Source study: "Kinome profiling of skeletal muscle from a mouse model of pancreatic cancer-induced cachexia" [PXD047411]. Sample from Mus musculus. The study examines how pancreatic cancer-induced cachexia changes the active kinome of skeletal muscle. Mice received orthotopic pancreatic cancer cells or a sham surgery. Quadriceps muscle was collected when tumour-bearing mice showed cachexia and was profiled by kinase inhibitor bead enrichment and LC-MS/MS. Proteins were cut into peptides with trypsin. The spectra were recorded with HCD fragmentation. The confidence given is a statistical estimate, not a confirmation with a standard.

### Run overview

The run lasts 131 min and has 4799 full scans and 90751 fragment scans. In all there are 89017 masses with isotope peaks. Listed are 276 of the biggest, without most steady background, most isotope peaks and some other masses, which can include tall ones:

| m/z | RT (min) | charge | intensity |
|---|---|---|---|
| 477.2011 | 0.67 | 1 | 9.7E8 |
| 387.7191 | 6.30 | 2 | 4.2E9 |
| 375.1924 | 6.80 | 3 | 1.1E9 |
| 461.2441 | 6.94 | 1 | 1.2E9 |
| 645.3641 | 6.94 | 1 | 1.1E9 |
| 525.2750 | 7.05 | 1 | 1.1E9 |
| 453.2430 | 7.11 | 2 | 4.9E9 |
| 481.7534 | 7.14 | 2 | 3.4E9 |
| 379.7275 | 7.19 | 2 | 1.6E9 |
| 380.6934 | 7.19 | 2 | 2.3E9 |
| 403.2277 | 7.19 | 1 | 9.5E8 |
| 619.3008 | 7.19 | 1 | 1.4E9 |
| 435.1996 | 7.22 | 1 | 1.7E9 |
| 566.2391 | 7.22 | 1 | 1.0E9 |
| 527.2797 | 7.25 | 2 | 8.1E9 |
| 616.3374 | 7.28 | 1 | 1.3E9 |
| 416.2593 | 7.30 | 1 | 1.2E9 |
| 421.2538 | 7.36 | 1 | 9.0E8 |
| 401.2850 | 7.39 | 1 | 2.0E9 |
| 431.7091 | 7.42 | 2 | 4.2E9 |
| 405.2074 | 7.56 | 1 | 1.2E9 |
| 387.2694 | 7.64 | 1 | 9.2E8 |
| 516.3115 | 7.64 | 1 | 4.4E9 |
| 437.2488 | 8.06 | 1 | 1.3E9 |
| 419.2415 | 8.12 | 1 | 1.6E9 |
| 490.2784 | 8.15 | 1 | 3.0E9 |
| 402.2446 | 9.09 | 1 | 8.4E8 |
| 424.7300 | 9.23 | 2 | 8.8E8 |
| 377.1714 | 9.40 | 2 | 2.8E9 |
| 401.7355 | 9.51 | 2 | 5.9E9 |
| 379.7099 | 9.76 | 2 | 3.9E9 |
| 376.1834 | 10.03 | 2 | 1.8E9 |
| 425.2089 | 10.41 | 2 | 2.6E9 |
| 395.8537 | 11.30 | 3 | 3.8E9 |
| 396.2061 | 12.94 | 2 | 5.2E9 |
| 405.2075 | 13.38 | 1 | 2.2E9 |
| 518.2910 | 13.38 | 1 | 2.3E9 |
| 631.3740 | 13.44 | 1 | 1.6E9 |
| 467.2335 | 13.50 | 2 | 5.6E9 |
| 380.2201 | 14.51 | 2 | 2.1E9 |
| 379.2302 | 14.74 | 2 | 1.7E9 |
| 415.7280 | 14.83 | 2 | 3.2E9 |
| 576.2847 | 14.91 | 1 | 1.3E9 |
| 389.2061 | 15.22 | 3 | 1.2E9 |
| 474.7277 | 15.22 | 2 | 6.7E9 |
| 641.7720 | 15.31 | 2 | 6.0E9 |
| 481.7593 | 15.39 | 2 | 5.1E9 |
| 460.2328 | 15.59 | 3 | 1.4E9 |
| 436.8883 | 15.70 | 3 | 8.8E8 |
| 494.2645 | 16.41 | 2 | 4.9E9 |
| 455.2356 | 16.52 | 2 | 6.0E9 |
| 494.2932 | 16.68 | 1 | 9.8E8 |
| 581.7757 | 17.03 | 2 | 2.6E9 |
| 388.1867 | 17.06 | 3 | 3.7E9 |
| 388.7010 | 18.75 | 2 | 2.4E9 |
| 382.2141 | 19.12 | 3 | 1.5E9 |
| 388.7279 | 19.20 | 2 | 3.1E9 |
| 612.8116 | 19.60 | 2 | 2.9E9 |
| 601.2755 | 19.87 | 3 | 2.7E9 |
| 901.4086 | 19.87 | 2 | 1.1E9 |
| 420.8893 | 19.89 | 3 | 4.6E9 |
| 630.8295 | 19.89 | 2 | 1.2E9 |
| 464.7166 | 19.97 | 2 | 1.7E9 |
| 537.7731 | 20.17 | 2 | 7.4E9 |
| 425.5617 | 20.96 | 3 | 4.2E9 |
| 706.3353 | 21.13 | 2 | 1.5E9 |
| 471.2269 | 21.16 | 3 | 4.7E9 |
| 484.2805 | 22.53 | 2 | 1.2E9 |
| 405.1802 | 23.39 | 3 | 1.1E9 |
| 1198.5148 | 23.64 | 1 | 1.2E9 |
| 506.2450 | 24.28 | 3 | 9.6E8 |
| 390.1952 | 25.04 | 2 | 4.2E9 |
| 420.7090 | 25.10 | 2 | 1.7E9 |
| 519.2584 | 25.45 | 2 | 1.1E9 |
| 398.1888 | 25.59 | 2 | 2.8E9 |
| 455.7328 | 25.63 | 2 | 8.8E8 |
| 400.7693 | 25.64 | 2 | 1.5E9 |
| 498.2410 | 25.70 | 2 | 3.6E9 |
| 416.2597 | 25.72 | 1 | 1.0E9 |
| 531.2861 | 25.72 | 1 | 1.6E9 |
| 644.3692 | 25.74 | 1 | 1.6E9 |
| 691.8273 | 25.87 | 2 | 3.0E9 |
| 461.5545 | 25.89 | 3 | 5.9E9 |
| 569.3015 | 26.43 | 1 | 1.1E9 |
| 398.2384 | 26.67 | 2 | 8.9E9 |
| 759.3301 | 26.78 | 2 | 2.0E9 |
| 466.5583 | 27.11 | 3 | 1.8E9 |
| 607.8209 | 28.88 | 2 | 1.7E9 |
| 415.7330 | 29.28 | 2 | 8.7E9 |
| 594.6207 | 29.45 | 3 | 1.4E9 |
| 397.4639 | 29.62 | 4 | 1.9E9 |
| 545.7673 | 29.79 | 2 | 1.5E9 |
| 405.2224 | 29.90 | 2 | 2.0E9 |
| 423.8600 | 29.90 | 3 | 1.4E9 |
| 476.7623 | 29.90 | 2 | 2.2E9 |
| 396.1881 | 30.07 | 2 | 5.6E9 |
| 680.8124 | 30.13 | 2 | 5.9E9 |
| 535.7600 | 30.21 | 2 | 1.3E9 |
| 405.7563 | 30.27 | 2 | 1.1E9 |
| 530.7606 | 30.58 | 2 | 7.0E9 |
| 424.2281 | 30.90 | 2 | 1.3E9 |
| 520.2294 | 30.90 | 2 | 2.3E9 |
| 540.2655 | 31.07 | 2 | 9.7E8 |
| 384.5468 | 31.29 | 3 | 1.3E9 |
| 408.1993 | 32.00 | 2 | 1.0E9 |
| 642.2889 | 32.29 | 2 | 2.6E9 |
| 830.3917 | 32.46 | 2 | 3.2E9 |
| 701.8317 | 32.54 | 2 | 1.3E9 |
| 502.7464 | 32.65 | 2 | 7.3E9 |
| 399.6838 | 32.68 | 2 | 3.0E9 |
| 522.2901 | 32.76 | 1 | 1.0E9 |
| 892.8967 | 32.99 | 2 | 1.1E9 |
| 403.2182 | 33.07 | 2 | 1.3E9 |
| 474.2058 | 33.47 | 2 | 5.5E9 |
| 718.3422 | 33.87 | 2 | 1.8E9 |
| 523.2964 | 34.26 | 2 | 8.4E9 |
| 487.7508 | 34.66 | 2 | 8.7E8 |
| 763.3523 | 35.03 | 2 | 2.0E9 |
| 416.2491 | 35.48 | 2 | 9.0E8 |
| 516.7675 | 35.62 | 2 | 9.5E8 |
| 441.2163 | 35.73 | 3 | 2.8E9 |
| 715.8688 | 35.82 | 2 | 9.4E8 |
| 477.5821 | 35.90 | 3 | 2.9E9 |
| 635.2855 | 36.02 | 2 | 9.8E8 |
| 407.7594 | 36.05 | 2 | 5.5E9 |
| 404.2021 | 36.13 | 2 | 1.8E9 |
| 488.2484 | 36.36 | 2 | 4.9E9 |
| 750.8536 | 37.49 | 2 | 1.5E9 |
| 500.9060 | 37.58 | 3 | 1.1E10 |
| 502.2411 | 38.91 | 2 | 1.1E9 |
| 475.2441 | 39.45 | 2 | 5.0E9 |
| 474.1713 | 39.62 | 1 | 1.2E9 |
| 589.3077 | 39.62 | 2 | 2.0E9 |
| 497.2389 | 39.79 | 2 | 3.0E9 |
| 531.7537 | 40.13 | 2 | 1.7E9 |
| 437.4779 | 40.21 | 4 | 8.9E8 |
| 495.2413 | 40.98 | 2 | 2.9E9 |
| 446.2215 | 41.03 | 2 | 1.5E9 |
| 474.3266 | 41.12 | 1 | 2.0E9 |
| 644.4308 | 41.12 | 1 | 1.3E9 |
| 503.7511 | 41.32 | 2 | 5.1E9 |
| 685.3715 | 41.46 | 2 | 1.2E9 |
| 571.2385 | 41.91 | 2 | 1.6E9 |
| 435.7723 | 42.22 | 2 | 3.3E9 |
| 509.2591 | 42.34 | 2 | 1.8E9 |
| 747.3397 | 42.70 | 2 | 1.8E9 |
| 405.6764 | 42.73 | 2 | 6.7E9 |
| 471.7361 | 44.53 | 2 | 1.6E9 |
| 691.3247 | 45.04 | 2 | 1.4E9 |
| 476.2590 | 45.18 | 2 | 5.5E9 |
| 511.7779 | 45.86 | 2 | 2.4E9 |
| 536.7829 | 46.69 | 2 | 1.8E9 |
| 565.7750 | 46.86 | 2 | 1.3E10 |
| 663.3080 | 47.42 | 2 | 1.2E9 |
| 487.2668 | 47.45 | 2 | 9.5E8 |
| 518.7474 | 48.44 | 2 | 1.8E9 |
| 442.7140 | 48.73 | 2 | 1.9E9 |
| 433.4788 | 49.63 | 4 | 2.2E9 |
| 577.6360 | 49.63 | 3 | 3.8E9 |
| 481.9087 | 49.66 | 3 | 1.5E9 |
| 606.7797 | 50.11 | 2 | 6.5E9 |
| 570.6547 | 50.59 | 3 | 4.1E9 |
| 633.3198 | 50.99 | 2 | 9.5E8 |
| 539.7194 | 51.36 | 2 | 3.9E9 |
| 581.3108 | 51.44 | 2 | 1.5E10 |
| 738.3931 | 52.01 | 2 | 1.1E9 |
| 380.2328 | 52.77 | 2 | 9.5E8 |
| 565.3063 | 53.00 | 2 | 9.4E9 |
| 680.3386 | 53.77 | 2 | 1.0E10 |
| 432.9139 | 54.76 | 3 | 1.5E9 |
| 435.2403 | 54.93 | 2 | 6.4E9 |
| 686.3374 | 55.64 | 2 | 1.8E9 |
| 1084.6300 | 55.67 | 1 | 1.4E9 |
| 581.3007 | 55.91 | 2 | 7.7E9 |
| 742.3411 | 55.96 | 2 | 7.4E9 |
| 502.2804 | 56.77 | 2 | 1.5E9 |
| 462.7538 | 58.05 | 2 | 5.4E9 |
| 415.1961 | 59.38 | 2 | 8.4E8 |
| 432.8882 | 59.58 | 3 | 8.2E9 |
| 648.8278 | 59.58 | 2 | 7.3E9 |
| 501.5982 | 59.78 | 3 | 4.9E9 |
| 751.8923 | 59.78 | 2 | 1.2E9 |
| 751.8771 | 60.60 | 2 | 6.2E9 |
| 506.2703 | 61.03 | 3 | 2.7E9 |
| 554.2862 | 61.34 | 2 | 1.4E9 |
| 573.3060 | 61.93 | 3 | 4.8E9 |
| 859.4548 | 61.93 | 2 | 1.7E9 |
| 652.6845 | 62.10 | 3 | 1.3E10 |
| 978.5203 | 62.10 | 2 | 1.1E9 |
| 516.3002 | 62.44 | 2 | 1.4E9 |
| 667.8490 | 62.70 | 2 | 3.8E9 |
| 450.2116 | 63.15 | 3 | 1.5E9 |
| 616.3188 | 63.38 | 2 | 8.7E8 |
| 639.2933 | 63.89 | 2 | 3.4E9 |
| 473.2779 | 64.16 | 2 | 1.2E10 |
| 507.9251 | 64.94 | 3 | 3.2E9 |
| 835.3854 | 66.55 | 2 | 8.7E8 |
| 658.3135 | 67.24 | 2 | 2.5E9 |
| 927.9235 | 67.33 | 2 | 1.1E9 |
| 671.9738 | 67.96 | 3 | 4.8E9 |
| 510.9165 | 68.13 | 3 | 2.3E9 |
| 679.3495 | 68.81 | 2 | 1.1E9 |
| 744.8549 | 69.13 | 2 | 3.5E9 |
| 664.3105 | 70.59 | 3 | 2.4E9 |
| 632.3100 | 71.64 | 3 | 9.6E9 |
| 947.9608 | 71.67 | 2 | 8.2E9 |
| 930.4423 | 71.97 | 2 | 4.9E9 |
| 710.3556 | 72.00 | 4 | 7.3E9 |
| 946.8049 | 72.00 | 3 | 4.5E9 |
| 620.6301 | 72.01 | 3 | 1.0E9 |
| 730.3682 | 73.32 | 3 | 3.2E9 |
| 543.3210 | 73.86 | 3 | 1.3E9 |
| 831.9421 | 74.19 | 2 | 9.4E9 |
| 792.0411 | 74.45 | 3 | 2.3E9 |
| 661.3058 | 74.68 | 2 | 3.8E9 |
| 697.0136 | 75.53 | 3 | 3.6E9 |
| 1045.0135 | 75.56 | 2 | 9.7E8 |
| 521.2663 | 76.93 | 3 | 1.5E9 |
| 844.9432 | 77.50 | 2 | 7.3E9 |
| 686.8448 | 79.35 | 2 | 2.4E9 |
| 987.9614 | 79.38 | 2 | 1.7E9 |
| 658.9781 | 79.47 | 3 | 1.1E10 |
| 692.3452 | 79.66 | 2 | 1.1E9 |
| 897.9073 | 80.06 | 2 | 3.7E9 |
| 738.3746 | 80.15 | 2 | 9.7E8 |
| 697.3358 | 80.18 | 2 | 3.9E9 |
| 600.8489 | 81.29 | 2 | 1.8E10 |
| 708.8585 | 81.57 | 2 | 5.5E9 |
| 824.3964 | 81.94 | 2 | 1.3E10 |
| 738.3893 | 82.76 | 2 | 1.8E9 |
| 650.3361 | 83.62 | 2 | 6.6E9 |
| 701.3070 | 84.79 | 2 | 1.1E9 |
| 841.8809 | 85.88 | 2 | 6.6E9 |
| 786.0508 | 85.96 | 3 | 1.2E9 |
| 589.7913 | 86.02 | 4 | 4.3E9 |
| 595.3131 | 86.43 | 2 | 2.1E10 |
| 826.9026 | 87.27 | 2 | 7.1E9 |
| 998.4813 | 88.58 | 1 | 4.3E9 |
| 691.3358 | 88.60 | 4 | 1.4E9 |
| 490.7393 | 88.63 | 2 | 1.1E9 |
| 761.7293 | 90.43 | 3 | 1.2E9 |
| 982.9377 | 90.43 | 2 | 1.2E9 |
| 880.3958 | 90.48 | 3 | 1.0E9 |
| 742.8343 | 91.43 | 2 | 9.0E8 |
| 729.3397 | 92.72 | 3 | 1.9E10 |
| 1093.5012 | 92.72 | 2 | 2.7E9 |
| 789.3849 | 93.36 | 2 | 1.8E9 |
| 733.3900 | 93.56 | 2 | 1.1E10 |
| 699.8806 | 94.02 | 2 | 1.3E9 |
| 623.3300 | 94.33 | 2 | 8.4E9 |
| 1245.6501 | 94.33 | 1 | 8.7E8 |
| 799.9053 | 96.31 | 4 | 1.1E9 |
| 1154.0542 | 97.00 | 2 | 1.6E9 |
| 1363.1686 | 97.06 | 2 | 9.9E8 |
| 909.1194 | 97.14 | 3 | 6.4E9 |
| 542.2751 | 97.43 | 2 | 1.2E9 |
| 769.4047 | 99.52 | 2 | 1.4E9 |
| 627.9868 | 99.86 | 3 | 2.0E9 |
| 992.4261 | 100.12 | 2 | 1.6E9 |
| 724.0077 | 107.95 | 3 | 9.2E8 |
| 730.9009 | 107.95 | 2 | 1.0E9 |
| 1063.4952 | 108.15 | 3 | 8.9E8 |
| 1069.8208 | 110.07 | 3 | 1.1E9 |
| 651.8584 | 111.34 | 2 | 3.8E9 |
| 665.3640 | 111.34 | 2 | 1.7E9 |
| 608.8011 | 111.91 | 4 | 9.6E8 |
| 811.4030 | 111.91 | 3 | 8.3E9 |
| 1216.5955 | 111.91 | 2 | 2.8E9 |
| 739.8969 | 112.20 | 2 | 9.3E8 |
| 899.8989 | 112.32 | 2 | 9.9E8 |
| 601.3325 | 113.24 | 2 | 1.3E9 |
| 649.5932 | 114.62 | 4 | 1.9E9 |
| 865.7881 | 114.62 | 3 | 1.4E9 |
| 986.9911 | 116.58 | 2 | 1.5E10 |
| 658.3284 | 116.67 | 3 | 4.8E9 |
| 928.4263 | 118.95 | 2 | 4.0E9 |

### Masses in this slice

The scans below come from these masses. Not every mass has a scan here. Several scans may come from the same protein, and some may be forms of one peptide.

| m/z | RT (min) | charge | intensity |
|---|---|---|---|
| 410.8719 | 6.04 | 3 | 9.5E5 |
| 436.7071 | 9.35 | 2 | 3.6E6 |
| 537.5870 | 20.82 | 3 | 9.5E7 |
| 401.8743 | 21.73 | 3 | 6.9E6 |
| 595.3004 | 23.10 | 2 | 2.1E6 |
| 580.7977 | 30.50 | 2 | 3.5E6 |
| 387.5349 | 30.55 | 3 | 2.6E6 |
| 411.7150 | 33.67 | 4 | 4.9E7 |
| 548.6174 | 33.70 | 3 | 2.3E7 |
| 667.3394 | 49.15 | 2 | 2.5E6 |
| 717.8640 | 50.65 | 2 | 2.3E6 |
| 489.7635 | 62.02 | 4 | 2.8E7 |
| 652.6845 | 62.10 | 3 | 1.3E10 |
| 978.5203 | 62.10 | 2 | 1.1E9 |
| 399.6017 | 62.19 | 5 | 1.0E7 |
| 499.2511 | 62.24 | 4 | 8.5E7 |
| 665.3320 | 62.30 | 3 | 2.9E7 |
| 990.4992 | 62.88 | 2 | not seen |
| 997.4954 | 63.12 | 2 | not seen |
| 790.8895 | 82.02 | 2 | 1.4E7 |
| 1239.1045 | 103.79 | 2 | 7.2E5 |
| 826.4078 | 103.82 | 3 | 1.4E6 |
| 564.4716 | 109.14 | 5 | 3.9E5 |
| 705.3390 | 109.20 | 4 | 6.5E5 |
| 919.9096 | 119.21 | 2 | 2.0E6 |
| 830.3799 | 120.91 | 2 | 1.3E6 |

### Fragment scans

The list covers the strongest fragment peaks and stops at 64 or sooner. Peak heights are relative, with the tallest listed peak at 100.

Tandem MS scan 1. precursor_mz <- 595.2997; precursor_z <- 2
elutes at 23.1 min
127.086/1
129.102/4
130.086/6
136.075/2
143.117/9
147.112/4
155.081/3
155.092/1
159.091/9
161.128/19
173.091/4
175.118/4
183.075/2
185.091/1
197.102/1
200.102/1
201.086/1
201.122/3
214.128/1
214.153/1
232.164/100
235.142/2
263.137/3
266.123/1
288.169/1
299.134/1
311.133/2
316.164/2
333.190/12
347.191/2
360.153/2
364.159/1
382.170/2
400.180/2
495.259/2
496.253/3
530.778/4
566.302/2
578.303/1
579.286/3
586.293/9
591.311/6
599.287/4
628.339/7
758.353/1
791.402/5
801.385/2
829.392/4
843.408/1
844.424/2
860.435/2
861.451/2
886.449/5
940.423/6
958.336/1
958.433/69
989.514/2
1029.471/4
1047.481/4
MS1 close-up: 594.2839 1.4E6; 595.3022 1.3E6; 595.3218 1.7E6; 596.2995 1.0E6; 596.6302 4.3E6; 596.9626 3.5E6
Assignment: QNRYPSPAEK 55%
Explained peaks:
147.11 y1
347.19 y3
791.40 y7
843.41 b7
129.10 y1-H2O
130.09 y1-NH3
586.29 prec-H2O^2
136.08 Y immonium

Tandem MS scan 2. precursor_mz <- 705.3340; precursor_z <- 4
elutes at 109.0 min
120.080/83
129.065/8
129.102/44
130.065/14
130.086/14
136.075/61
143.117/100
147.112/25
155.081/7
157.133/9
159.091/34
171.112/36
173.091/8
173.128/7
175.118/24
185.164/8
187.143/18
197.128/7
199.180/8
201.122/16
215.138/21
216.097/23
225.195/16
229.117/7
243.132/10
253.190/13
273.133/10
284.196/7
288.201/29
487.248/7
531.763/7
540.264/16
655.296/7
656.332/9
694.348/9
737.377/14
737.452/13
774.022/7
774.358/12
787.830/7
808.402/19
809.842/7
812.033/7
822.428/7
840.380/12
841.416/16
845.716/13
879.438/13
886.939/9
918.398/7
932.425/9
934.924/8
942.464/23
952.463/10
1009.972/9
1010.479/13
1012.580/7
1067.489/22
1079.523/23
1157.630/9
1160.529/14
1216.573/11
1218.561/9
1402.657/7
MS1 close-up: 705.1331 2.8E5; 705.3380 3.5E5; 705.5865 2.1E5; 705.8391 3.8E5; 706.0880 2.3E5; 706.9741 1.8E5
Assignment: GIITNWDDMEKIWHHTFYNELR 99%
Explained peaks:
175.12 y1
288.20 y2
694.35 y5
841.42 y6
942.46 y7
1079.52 y8
540.26 y8^2
1216.57 y9
1402.66 y10
822.43 y12^2
886.94 y13^2
952.46 y14^2
1009.97 y15^2
1067.49 y16^2
1160.53 y17^2
774.02 y17^3
812.03 y18^3
845.72 y19^3
171.11 b2
284.20 b3
143.12 a2
187.14 IT-CO internal
197.13 IT-H2O internal
215.14 IT internal
216.10 TN internal
243.13 EL internal
120.08 F immonium
136.08 Y immonium
159.09 W immonium
774.36 y17^3 iso1
1010.48 y15^2 iso1

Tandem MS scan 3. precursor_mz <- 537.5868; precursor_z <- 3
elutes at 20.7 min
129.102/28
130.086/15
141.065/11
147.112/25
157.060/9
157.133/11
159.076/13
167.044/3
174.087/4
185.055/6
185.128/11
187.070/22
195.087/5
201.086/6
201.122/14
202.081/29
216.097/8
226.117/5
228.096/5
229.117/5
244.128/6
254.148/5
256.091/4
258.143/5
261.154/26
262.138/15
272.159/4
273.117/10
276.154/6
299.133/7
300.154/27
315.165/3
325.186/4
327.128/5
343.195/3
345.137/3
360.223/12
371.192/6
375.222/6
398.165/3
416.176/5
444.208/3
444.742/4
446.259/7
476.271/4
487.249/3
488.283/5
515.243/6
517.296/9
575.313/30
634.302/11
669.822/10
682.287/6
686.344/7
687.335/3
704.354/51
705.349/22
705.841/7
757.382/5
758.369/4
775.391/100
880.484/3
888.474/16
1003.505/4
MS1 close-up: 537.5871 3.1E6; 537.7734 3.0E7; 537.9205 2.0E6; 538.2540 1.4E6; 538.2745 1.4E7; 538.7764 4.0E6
Assignment: not identified
A peptide near this m/z would explain some peaks: ADIAESQVNK, 2+, precursor 537.77. Ions: y1 147.11, b2 187.07, y2 261.15, b3 300.15, y3 360.22, b4 371.19, y4 488.28, y5 575.31, y6 704.35, y7 775.39, y8 888.47, y9 1003.51

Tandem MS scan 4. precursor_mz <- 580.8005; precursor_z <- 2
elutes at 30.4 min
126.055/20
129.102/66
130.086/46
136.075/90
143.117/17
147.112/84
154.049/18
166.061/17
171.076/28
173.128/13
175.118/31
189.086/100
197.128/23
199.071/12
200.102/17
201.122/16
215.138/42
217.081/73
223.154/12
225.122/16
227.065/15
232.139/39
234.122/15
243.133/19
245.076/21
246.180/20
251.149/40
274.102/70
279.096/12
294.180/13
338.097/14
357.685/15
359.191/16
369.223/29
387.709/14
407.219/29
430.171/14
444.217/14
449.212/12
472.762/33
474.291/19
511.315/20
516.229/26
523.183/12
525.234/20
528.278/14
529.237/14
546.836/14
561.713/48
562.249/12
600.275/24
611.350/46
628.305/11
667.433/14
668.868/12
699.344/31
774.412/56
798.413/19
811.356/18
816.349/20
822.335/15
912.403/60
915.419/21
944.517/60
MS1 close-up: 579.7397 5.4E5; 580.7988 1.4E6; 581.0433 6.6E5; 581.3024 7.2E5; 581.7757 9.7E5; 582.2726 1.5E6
Assignment: SEGLYHEVVK 99%
Explained peaks:
147.11 y1
246.18 y2
474.29 y4
611.35 y5
774.41 y6
387.71 y6^2
944.52 y8
472.76 y8^2
217.08 b2
274.10 b3
816.35 b7
915.42 b8
129.10 y1-H2O
130.09 y1-NH3
528.28 y9-H2O^2
199.07 b2-H2O
189.09 a2
430.17 YHE internal
529.24 YHEV internal
136.08 Y immonium

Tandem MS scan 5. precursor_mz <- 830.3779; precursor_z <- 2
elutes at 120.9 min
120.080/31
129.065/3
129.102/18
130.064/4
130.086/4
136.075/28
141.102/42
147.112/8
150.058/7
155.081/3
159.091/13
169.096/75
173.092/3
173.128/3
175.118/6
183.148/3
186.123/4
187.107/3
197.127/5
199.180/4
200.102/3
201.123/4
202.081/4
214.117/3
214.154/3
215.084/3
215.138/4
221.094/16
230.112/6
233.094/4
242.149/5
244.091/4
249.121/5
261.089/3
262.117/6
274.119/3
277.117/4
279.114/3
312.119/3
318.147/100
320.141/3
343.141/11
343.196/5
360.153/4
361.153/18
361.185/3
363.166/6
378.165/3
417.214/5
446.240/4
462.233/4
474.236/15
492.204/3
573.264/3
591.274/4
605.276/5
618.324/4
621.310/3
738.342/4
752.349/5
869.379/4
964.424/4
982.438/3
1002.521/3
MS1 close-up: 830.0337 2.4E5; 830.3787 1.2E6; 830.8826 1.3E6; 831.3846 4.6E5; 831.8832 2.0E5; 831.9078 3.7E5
Assignment: MTQIMFETFNVPAM 99%
Explained peaks:
150.06 y1
221.09 y2
318.15 y3
417.21 y4
233.09 b2
361.15 b3
474.24 b4
605.28 b5
752.35 b6
982.44 b8
215.08 b2-H2O
343.14 b3-H2O
964.42 b8-H2O
446.24 a4
343.20 TQI internal
360.15 FET-H2O internal
361.19 FNV internal
363.17 TFN internal
378.17 FET internal
462.23 TFNV internal
492.20 ETFN internal
120.08 F immonium

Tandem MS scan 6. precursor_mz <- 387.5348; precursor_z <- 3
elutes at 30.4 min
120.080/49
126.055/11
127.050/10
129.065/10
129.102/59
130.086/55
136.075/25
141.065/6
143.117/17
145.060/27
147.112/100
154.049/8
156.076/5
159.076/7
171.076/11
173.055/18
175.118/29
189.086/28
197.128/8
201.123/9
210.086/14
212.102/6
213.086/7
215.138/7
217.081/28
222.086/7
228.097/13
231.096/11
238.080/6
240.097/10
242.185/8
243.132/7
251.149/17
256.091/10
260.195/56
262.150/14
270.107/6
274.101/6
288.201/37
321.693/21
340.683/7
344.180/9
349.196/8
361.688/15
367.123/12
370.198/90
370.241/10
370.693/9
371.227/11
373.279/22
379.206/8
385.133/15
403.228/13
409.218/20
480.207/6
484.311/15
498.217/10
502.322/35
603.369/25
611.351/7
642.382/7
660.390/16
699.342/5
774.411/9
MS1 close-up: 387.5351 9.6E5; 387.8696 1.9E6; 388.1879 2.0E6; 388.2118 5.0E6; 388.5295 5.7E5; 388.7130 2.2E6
The same neutral mass as scan 4, in a different charge state and at about the same time. Shared peaks include that scan's b2, b3, y1, y5 and y6.
Assignment: SEGLYHEVVK 99%
Explained peaks:
147.11 y1
611.35 y5
774.41 y6
217.08 b2
274.10 b3
129.10 y1-H2O
130.09 y1-NH3
256.09 b3-H2O
189.09 a2
136.08 Y immonium

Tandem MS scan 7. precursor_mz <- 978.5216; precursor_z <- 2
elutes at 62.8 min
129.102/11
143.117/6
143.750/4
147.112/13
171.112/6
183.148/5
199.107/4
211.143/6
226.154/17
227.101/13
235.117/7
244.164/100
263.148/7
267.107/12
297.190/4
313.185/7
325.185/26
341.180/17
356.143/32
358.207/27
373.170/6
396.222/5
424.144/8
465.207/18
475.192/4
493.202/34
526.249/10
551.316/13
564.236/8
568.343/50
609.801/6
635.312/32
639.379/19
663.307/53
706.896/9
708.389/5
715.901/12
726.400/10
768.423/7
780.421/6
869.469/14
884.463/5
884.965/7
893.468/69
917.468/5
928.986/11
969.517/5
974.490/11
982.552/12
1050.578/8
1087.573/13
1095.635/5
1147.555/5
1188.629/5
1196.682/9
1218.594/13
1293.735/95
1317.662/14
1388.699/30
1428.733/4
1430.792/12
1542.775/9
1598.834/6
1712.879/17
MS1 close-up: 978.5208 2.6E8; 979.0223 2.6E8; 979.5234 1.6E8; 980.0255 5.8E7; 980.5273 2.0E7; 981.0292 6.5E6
Assignment: VAPEEHPTLLTEAPLNPK 99%
Explained peaks:
147.11 y1
244.16 y2
358.21 y3
568.34 y5
639.38 y6
768.42 y7
869.47 y8
982.55 y9
1095.64 y10
1196.68 y11
1293.74 y12
1430.79 y13
715.90 y13^2
780.42 y14^2
893.47 y16^2
928.99 y17^2
171.11 b2
526.25 b5
663.31 b6
974.49 b9
1087.57 b10
1188.63 b11
1317.66 b12
1388.70 b13
1598.83 b15
1712.88 b16
129.10 y1-H2O
226.15 y2-H2O
341.18 y3-NH3
551.32 y5-NH3
706.90 y13-H2O^2
884.46 y16-H2O^2
143.12 a2
635.31 a6
969.52 prec-H2O^2
183.15 PL-CO internal
199.11 PT internal
211.14 PL internal
227.10 PE internal
235.12 HP internal
267.11 EH internal
325.19 PLN internal
356.14 PEE internal
396.22 APLN internal
465.21 EHPT internal
493.20 PEEH internal
884.97 y16-H2O^2 iso1

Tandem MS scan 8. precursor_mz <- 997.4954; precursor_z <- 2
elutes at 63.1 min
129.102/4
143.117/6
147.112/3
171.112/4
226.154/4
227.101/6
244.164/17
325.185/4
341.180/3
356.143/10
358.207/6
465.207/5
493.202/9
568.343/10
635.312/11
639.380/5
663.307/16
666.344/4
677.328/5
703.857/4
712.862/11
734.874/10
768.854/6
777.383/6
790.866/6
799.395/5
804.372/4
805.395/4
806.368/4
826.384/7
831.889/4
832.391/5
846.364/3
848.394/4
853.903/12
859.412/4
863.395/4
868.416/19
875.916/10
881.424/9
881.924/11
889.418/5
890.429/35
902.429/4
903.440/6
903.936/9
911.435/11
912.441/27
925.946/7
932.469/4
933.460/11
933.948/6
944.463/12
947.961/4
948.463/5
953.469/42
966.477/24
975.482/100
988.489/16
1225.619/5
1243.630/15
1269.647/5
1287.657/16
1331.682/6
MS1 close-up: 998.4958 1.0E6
Compared with scan 7, this peptide measures about 37.95 Da heavier. Recurring here: scan 7's b2, b6, y1, y2, y3, y5 and y6. Moved by the same mass, divided by the ion's charge: scan 7's y7 to 806.37, y12 to 1331.68, y13^2 to 734.87, y14^2 to 799.40, y16^2 to 912.44.
Assignment: VAPEEHPTLLTEAPLNPK with a calcium ion in place of two protons (+37.947 Da); the site is not settled 90%
Explained peaks:
147.11 y1
244.16 y2
358.21 y3
568.34 y5
639.38 y6
806.37 y7
1331.68 y12
666.34 y12^2
734.87 y13^2
799.40 y14^2
912.44 y16^2
947.96 y17^2
171.11 b2
663.31 b6
875.92 b16^2
129.10 y1-H2O
226.15 y2-H2O
341.18 y3-NH3
903.44 y16-H2O^2
903.94 y16-NH3^2
143.12 a2
635.31 a6
988.49 prec-H2O^2
325.19 PLN internal
356.14 PEE internal
465.21 EHPT internal
493.20 PEEH internal
948.46 y17^2 iso1

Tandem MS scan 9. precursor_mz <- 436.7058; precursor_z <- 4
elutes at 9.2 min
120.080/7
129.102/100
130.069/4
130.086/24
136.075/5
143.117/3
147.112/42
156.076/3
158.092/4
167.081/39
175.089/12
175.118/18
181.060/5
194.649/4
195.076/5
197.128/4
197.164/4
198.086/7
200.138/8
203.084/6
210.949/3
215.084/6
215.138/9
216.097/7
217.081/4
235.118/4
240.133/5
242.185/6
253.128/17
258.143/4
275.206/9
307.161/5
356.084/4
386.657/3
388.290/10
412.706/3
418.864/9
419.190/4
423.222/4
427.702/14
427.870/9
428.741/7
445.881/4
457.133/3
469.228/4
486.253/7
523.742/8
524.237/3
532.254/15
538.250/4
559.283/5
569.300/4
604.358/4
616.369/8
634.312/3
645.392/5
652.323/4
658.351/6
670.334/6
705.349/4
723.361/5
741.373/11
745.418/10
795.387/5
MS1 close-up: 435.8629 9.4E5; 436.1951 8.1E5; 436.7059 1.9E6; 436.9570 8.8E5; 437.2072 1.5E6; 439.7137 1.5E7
Assignment: no confident match

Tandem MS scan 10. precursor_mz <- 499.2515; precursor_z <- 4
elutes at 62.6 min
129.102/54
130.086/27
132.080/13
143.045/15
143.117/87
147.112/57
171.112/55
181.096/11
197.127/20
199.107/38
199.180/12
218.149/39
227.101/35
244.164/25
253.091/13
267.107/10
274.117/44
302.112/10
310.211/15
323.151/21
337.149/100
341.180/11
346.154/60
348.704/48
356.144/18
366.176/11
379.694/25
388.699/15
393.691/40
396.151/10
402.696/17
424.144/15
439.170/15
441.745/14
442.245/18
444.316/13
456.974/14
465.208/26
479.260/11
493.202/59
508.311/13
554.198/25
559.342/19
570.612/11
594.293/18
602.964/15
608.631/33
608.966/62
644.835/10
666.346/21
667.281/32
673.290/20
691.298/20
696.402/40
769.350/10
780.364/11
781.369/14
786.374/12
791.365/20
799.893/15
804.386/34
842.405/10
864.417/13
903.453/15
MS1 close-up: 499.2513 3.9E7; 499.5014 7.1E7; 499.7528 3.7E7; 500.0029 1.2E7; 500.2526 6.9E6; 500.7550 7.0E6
Assignment: VAPEEHPTLLTEAPLNPK with a calcium ion in place of two protons (+37.947 Da); the site is not settled 40%
Explained peaks:
147.11 y1
244.16 y2
666.35 y12^2
608.63 y16^3
171.11 b2
129.10 y1-H2O
130.09 y1-NH3
341.18 y3-NH3
323.15 b6-H2O^2
143.12 a2
356.14 PEE internal
396.15 EEH internal
465.21 EHPT internal
493.20 PEEH internal
691.30 PEEHPT internal
608.97 y16^3 iso1

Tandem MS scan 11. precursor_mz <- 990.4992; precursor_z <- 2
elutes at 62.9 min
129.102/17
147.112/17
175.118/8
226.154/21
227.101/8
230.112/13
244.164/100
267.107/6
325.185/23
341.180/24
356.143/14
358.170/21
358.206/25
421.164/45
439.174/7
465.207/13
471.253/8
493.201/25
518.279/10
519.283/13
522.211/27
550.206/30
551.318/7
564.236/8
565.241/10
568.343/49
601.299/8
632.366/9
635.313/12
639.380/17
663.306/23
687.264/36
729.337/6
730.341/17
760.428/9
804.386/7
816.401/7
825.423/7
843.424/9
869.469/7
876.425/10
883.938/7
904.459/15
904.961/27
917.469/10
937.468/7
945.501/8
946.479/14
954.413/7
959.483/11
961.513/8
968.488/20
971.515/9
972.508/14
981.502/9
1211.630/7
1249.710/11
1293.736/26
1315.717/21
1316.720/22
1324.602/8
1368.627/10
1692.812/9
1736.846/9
Relative to scan 7, the neutral mass is about 23.96 Da heavier. The peaks in common include that scan's y1, y2, y3, y5, y6, y8 and y12. Moved by the same mass: scan 7's b5 to 550.21, b6 to 687.26, b16 to 1736.85.
Assignment: VAPEEHPTLLTEAPLNPK with an aluminium ion in place of three protons (+23.958 Da) (unlocalised) 90%
Explained peaks:
147.11 y1
244.16 y2
358.21 y3
568.34 y5
639.38 y6
869.47 y8
1293.74 y12
421.16 b4
550.21 b5
687.26 b6
1736.85 b16
129.10 y1-H2O
226.15 y2-H2O
341.18 y3-NH3
551.32 y5-NH3
522.21 a5
981.50 prec-H2O^2
267.11 EH internal
325.19 PLN internal
465.21 EHPT internal

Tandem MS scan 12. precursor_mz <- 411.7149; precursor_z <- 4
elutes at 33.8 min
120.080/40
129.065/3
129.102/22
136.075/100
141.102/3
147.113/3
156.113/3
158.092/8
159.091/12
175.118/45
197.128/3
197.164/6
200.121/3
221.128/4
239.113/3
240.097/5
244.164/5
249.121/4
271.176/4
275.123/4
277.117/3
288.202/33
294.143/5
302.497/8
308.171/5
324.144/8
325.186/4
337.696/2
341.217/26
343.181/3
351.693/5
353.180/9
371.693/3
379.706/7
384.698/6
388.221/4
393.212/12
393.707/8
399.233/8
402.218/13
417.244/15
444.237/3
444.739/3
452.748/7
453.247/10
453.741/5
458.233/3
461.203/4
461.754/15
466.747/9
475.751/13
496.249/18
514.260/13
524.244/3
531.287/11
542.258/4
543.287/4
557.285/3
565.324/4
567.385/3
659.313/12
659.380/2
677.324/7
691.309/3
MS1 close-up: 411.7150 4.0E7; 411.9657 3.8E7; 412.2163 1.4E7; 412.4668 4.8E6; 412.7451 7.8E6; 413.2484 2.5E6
Assignment: KIWHHTFYNELR 99%
Explained peaks:
175.12 y1
288.20 y2
417.24 y3
531.29 y4
565.32 b4
351.69 b5^2
402.22 b6^2
475.75 b7^2
557.29 b8^2
158.09 y1-NH3
271.18 y2-NH3
399.23 y3-H2O
200.12 y3-H2O^2
514.26 y4-NH3
677.32 y5-NH3
343.18 b5-NH3^2
393.21 b6-H2O^2
393.71 b6-NH3^2
466.75 b7-H2O^2
221.13 TF-CO internal
239.11 HT internal
249.12 TF internal
275.12 HH internal
324.14 WH internal
461.20 WHH internal
120.08 F immonium
136.08 Y immonium
159.09 W immonium

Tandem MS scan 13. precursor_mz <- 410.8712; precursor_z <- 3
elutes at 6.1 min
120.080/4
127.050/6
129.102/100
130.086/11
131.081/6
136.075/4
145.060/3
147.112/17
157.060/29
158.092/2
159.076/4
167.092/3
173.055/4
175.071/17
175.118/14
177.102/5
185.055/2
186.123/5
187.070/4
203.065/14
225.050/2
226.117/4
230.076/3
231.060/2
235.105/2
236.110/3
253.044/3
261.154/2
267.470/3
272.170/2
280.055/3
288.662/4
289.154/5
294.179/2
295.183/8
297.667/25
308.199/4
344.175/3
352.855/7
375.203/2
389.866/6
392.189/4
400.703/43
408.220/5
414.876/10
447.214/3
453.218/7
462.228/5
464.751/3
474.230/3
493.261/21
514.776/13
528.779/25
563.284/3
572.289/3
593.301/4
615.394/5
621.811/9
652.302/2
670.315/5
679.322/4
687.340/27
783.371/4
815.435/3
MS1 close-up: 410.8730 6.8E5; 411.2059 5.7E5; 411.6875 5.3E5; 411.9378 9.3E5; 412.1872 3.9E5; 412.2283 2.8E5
Assignment: SDGGVKPQSNNK 99%
Explained peaks:
147.11 y1
261.15 y2
131.08 y2^2
462.23 y4
687.34 y6
344.18 y6^2
815.44 y7
408.22 y7^2
514.78 y10^2
572.29 y11^2
203.07 b2
129.10 y1-H2O
130.09 y1-NH3
670.32 y6-NH3
563.28 y11-H2O^2
185.06 b2-H2O
175.07 a2
230.08 DGG internal

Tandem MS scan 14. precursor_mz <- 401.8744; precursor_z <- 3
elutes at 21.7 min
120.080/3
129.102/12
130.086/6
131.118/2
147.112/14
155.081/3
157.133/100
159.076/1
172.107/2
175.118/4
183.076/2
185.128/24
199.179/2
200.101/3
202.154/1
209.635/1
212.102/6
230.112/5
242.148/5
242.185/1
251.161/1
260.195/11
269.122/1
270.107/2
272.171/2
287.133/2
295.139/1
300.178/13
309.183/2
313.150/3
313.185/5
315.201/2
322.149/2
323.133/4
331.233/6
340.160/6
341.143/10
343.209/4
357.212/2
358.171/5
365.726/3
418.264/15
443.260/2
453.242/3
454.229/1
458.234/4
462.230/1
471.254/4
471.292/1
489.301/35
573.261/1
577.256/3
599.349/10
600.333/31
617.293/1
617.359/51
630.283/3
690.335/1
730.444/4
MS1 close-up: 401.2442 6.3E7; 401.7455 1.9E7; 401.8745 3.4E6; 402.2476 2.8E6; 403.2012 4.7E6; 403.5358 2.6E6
Assignment: VKAGFAGDDAPR 80%
Explained peaks:
175.12 y1
272.17 y2
343.21 y3
172.11 y3^2
458.23 y4
573.26 y5
287.13 y5^2
630.28 y6
120.08 F immonium

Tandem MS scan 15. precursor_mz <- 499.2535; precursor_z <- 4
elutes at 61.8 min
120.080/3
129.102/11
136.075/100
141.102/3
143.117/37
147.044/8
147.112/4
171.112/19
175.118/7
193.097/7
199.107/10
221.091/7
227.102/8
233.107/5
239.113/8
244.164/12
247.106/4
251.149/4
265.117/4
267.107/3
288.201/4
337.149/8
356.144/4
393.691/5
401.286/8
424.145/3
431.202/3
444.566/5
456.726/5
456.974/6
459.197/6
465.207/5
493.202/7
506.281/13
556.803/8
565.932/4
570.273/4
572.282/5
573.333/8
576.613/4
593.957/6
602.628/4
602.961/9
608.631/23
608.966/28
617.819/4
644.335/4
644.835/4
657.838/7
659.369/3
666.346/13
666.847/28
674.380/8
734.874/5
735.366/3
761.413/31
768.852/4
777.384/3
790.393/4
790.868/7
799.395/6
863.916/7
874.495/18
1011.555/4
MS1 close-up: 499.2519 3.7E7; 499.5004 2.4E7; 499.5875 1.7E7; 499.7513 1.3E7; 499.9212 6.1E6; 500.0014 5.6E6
Compared with scan 7, the neutral mass is about 37.96 Da heavier. Recurring here: that scan's b2, y1 and y2. Shifted by that mass, divided by the ion's charge: that scan's y13^2 to 734.87, y14^2 to 799.40.
Assignment: VAPEEHPTLLTEAPLNPK plus a potassium ion in place of a proton (+37.956 Da), site not determined 90%
Explained peaks:
147.11 y1
244.16 y2
617.82 y11^2
666.35 y12^2
734.87 y13^2
799.40 y14^2
863.92 y15^2
608.63 y16^3
456.73 y16^4
171.11 b2
431.20 b8^2
129.10 y1-H2O
657.84 y12-NH3^2
790.39 y14-H2O^2
143.12 a2
356.14 PEE internal
465.21 EHPT internal
493.20 PEEH internal
456.97 y16^4 iso1
608.97 y16^3 iso1

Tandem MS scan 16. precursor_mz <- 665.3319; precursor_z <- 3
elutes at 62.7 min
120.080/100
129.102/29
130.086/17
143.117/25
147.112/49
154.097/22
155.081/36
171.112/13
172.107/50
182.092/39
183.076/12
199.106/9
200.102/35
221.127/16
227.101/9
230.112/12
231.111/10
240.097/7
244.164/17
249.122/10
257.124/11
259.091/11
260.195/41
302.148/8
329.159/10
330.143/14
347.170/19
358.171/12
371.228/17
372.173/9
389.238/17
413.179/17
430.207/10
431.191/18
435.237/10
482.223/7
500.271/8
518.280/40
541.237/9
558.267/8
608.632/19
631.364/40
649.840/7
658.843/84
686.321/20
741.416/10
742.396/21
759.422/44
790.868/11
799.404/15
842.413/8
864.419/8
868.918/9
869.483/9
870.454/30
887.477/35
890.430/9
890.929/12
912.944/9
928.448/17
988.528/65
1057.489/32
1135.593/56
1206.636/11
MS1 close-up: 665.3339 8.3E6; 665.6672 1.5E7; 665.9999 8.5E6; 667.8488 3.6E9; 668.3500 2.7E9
Assignment: VAPEEHPTLLTEAPLNPK with a calcium ion in place of two protons (+37.947 Da); the site is not settled 40%
Explained peaks:
147.11 y1
244.16 y2
435.24 y8^2
608.63 y16^3
171.11 b2
129.10 y1-H2O
130.09 y1-NH3
143.12 a2

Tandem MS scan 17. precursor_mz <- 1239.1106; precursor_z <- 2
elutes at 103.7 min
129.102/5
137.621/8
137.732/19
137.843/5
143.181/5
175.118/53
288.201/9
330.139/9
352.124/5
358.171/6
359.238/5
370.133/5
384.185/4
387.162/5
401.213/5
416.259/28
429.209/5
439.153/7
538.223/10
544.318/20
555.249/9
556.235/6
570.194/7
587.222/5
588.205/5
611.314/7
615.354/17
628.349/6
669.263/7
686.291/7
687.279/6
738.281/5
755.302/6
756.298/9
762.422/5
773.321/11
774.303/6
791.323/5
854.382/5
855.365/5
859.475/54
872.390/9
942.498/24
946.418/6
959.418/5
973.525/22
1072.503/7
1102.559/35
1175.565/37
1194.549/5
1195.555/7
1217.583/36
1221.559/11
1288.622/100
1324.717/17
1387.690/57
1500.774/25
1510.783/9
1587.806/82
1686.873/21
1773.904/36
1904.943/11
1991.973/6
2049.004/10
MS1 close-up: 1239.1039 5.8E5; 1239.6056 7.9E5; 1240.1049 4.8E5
Assignment: VSNGAGSMSVSLVADENPFAQGALR 99%
Explained peaks:
175.12 y1
288.20 y2
359.24 y3
416.26 y4
544.32 y5
615.35 y6
762.42 y7
859.48 y8
973.53 y9
1102.56 y10
1217.58 y11
1288.62 y12
1387.69 y13
1500.77 y14
1587.81 y15
1686.87 y16
1773.90 y17
1904.94 y18
1991.97 y19
2049.00 y20
358.17 b4
429.21 b5
555.25 b7-H2O
556.24 b7-NH3
686.29 b8-H2O
687.28 b8-NH3
773.32 b9-H2O
774.30 b9-NH3
872.39 b10-H2O
959.42 b11-H2O
1072.50 b12-H2O
401.21 a5
330.14 SNGA internal

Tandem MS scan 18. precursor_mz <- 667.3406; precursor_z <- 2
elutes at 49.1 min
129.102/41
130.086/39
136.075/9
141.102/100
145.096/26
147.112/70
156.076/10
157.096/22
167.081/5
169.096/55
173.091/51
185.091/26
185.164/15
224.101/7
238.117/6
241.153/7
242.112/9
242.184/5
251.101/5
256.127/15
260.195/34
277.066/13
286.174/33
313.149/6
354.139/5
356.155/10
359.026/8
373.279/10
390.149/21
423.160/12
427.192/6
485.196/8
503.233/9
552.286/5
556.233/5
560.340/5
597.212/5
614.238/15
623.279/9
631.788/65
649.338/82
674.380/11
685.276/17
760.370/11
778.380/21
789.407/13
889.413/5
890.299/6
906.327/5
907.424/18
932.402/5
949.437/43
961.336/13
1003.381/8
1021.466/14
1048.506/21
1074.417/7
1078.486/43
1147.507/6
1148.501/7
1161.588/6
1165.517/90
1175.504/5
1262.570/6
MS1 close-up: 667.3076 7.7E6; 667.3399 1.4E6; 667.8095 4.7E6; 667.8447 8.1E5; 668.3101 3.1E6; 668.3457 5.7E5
Assignment: TALVC[+57.0215]DNGSGLVK 95%
Explained peaks:
147.11 y1
560.34 y6
674.38 y7
789.41 y8
949.44 y9
1048.51 y10
1161.59 y11
173.09 b2
286.17 b3
129.10 y1-H2O
130.09 y1-NH3
932.40 y9-NH3
145.10 a2

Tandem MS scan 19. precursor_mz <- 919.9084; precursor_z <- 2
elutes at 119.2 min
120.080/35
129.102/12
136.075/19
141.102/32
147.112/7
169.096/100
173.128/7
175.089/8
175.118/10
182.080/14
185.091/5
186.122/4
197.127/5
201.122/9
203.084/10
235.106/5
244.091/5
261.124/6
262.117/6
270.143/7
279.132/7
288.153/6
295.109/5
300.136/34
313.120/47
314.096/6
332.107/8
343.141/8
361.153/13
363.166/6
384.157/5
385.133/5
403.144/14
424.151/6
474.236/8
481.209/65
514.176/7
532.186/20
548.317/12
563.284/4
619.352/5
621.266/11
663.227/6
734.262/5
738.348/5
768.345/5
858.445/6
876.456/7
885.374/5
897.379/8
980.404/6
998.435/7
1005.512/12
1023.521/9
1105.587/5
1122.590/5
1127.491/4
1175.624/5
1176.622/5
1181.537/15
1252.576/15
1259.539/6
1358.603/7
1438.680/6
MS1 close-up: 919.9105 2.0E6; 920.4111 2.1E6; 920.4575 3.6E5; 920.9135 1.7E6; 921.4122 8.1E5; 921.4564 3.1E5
Assignment: MTQIM[+15.9949]FETFNVPAMY 99%
Explained peaks:
182.08 y1
313.12 y2
384.16 y3
481.21 y4
361.15 b3
474.24 b4
621.27 b5
768.35 b6
897.38 b7
998.44 b8
1259.54 b10
1358.60 b11
295.11 y2-H2O
343.14 b3-H2O
1127.49 b9-H2O
300.14 PAM internal
363.17 TFN internal
424.15 M[+15.9949]FE internal
120.08 F immonium
136.08 Y immonium

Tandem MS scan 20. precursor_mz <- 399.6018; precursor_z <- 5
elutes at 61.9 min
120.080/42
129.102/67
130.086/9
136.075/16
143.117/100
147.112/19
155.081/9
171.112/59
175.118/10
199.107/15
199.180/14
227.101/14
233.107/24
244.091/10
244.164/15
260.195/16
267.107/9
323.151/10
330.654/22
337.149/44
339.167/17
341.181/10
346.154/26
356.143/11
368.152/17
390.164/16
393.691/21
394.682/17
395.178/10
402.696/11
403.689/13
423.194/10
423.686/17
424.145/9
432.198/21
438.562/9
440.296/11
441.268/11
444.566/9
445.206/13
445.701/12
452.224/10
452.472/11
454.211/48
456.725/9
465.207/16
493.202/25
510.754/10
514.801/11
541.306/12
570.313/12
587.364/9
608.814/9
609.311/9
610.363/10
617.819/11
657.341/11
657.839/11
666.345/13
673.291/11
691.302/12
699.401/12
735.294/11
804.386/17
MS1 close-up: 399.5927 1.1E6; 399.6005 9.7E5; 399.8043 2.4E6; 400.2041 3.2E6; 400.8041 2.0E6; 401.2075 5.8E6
Assignment: VAPEEHPTLLTEAPLNPK and a calcium ion in place of two protons (+37.947 Da), position not fixed by the fragments 40%
Explained peaks:
147.11 y1
244.16 y2
403.69 y7^2
454.21 y8^2
510.75 y9^2
617.82 y11^2
666.35 y12^2
171.11 b2
129.10 y1-H2O
130.09 y1-NH3
341.18 y3-NH3
394.68 y7-H2O^2
395.18 y7-NH3^2
445.21 y8-H2O^2
445.70 y8-NH3^2
608.81 y11-H2O^2
609.31 y11-NH3^2
657.34 y12-H2O^2
323.15 b6-H2O^2
143.12 a2
356.14 PEE internal
465.21 EHPT internal
493.20 PEEH internal
691.30 PEEHPT internal
657.84 y12-H2O^2 iso1

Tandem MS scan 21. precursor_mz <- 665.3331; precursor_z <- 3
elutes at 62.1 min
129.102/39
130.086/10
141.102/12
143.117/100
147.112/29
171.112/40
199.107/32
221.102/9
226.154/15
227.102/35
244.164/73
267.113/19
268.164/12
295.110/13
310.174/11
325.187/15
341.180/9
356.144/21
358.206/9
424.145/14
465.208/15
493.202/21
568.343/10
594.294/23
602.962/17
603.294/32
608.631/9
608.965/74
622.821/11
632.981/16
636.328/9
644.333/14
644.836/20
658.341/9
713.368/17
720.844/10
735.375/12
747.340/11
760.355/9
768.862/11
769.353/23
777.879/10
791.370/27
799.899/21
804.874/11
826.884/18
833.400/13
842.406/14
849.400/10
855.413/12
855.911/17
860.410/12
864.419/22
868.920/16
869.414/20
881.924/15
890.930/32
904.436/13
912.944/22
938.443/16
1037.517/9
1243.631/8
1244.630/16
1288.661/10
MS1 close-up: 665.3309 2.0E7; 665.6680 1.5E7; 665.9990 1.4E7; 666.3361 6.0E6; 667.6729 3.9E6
Assignment: VAPEEHPTLLTEAPLNPK with a calcium ion in place of two protons (+37.947 Da); the site is not settled 40%
Explained peaks:
147.11 y1
244.16 y2
358.21 y3
568.34 y5
608.63 y16^3
171.11 b2
268.16 b3
760.36 b7
129.10 y1-H2O
130.09 y1-NH3
226.15 y2-H2O
341.18 y3-NH3
143.12 a2
325.19 PLN internal
356.14 PEE internal
465.21 EHPT internal
493.20 PEEH internal

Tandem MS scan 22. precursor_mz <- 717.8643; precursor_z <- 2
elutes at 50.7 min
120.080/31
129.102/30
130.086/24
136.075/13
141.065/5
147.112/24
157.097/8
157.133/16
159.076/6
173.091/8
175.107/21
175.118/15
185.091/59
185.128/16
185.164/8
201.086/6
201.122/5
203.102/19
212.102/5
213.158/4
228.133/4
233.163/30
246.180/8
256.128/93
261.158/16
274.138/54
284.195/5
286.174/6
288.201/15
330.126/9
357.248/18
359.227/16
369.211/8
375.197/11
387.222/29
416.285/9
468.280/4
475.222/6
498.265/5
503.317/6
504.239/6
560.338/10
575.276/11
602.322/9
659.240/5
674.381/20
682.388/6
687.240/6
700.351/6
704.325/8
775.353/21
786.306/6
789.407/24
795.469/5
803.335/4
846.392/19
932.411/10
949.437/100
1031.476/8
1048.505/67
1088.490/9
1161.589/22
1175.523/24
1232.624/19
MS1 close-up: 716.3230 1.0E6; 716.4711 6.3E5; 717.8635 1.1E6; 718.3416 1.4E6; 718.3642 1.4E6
Against scan 18, the neutral mass is about 101.05 Da heavier. The peaks in common include scan 18's y1, y6, y7, y8, y9, y10 and y11. Moved by the same mass: scan 18's b2 to 274.14 (b3 here), b3 to 387.22 (b4 here).
Assignment: TTALVC[+57.0215]DNGSGLVK 99%
Explained peaks:
147.11 y1
246.18 y2
416.29 y4
503.32 y5
560.34 y6
674.38 y7
789.41 y8
949.44 y9
475.22 y9^2
1048.51 y10
1161.59 y11
1232.62 y12
203.10 b2
274.14 b3
387.22 b4
932.41 b9
129.10 y1-H2O
130.09 y1-NH3
1031.48 y10-NH3
185.09 b2-H2O
256.13 b3-H2O
369.21 b4-H2O
468.28 b5-H2O
175.11 a2
359.23 a4
157.13 AL-CO internal
173.09 TA internal
185.13 AL internal
185.16 LV-CO internal
213.16 LV internal
284.20 ALV internal
286.17 TAL internal

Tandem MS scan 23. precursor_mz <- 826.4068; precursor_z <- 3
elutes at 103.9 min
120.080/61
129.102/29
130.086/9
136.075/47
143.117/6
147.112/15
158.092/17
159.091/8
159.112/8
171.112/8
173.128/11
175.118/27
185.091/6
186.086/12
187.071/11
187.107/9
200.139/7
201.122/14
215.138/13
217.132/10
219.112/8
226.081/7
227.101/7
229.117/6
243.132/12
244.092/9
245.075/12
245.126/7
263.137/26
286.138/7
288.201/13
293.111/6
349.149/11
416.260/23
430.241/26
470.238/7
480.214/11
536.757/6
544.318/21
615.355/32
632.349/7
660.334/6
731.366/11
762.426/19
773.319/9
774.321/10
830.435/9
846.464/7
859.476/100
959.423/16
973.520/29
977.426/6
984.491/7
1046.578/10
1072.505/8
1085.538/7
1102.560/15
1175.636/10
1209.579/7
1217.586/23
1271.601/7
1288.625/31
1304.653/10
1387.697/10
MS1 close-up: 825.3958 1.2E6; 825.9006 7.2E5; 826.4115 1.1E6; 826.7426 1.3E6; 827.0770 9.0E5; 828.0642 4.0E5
The same neutral mass as scan 17, at another charge and at about the same time. Shared peaks include that scan's y6, y7, y8, y9, y10, y11, y12 and y13.
Assignment: VSNGAGSMSVSLVADENPFAQGALR 99%
Explained peaks:
175.12 y1
288.20 y2
416.26 y4
544.32 y5
615.36 y6
762.43 y7
859.48 y8
430.24 y8^2
973.52 y9
1102.56 y10
1217.59 y11
1288.63 y12
1387.70 y13
187.11 b2
977.43 b11
158.09 y1-NH3
1085.54 y10-NH3
1271.60 y12-NH3
773.32 b9-H2O
959.42 b11-H2O
1072.51 b12-H2O
159.11 a2
143.12 VA-CO internal
171.11 VA internal
173.13 SL-CO internal
186.09 QG internal
187.07 AD internal
201.12 SL internal
217.13 PF-CO internal
219.11 FA internal
226.08 EN-H2O internal
244.09 EN internal
245.08 DE internal
245.13 PF internal
286.14 VAD internal
120.08 F immonium

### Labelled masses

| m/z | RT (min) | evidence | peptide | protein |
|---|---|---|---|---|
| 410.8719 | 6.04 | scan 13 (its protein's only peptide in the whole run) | SDGGVKPQSNNK | Camk2g (rests on one peptide) |
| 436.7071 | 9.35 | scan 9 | no label | - |
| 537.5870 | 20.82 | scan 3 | no label | - |
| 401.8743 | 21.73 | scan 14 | VKAGFAGDDAPR (uncertain) | Acta1 (or a close relative), if the peptide is right |
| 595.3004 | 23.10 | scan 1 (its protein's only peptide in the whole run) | QNRYPSPAEK (uncertain) | Six4, if the peptide is right (rests on one peptide) |
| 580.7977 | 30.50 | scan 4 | SEGLYHEVVK | Smyd1 |
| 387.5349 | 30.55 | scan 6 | SEGLYHEVVK | Smyd1 |
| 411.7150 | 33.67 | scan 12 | KIWHHTFYNELR | Acta1 (or a close relative) |
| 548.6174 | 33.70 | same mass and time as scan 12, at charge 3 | KIWHHTFYNELR | Acta1 (or a close relative) |
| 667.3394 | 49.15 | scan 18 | TALVC[+57.0215]DNGSGLVK | Acta1 (or a close relative) |
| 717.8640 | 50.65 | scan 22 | TTALVC[+57.0215]DNGSGLVK | Acta1 (or a close relative) |
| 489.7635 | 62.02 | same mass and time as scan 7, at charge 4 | VAPEEHPTLLTEAPLNPK | Acta1 (or a close relative) |
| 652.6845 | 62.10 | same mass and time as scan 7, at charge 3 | VAPEEHPTLLTEAPLNPK | Acta1 (or a close relative) |
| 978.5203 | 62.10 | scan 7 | VAPEEHPTLLTEAPLNPK | Acta1 (or a close relative) |
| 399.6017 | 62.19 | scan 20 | VAPEEHPTLLTEAPLNPK with a calcium ion in place of two protons (+37.947 Da); the site is not settled (only a guess) | Acta1 (or a close relative), if the peptide is right |
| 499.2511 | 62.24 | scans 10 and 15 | VAPEEHPTLLTEAPLNPK plus a potassium ion in place of a proton (+37.956 Da), site not determined | Acta1 (or a close relative) |
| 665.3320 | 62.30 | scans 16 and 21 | VAPEEHPTLLTEAPLNPK and a calcium ion in place of two protons (+37.947 Da), position not fixed by the fragments (only a guess) | Acta1 (or a close relative), if the peptide is right |
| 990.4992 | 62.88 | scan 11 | VAPEEHPTLLTEAPLNPK plus an aluminium ion in place of three protons (+23.958 Da), site not determined | Acta1 (or a close relative) |
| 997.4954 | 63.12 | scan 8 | VAPEEHPTLLTEAPLNPK, carrying a calcium ion in place of two protons (+37.947 Da) at an undetermined site | Acta1 (or a close relative) |
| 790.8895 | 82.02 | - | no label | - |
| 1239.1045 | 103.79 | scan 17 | VSNGAGSMSVSLVADENPFAQGALR | Gsn |
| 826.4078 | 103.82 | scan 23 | VSNGAGSMSVSLVADENPFAQGALR | Gsn |
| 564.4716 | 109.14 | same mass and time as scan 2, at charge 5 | GIITNWDDMEKIWHHTFYNELR | Acta1 (or a close relative) |
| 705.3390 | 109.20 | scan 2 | GIITNWDDMEKIWHHTFYNELR | Acta1 (or a close relative) |
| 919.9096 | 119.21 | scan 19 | MTQIM[+15.9949]FETFNVPAMY | Acta1 (or a close relative) |
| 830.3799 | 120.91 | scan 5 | MTQIMFETFNVPAM | Acta1 (or a close relative) |

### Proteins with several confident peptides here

- Scans 2, 5, 7, 8, 11, 12, 15, 18, 19 and 22: 7 peptides of Actin, alpha skeletal muscle (Acta1, P68134). These scans cover residues 7-20, 76-115 and 121-135 of its 377 residues. Each could also come from a close relative. Scans 10, 14, 16, 20 and 21 may belong here too.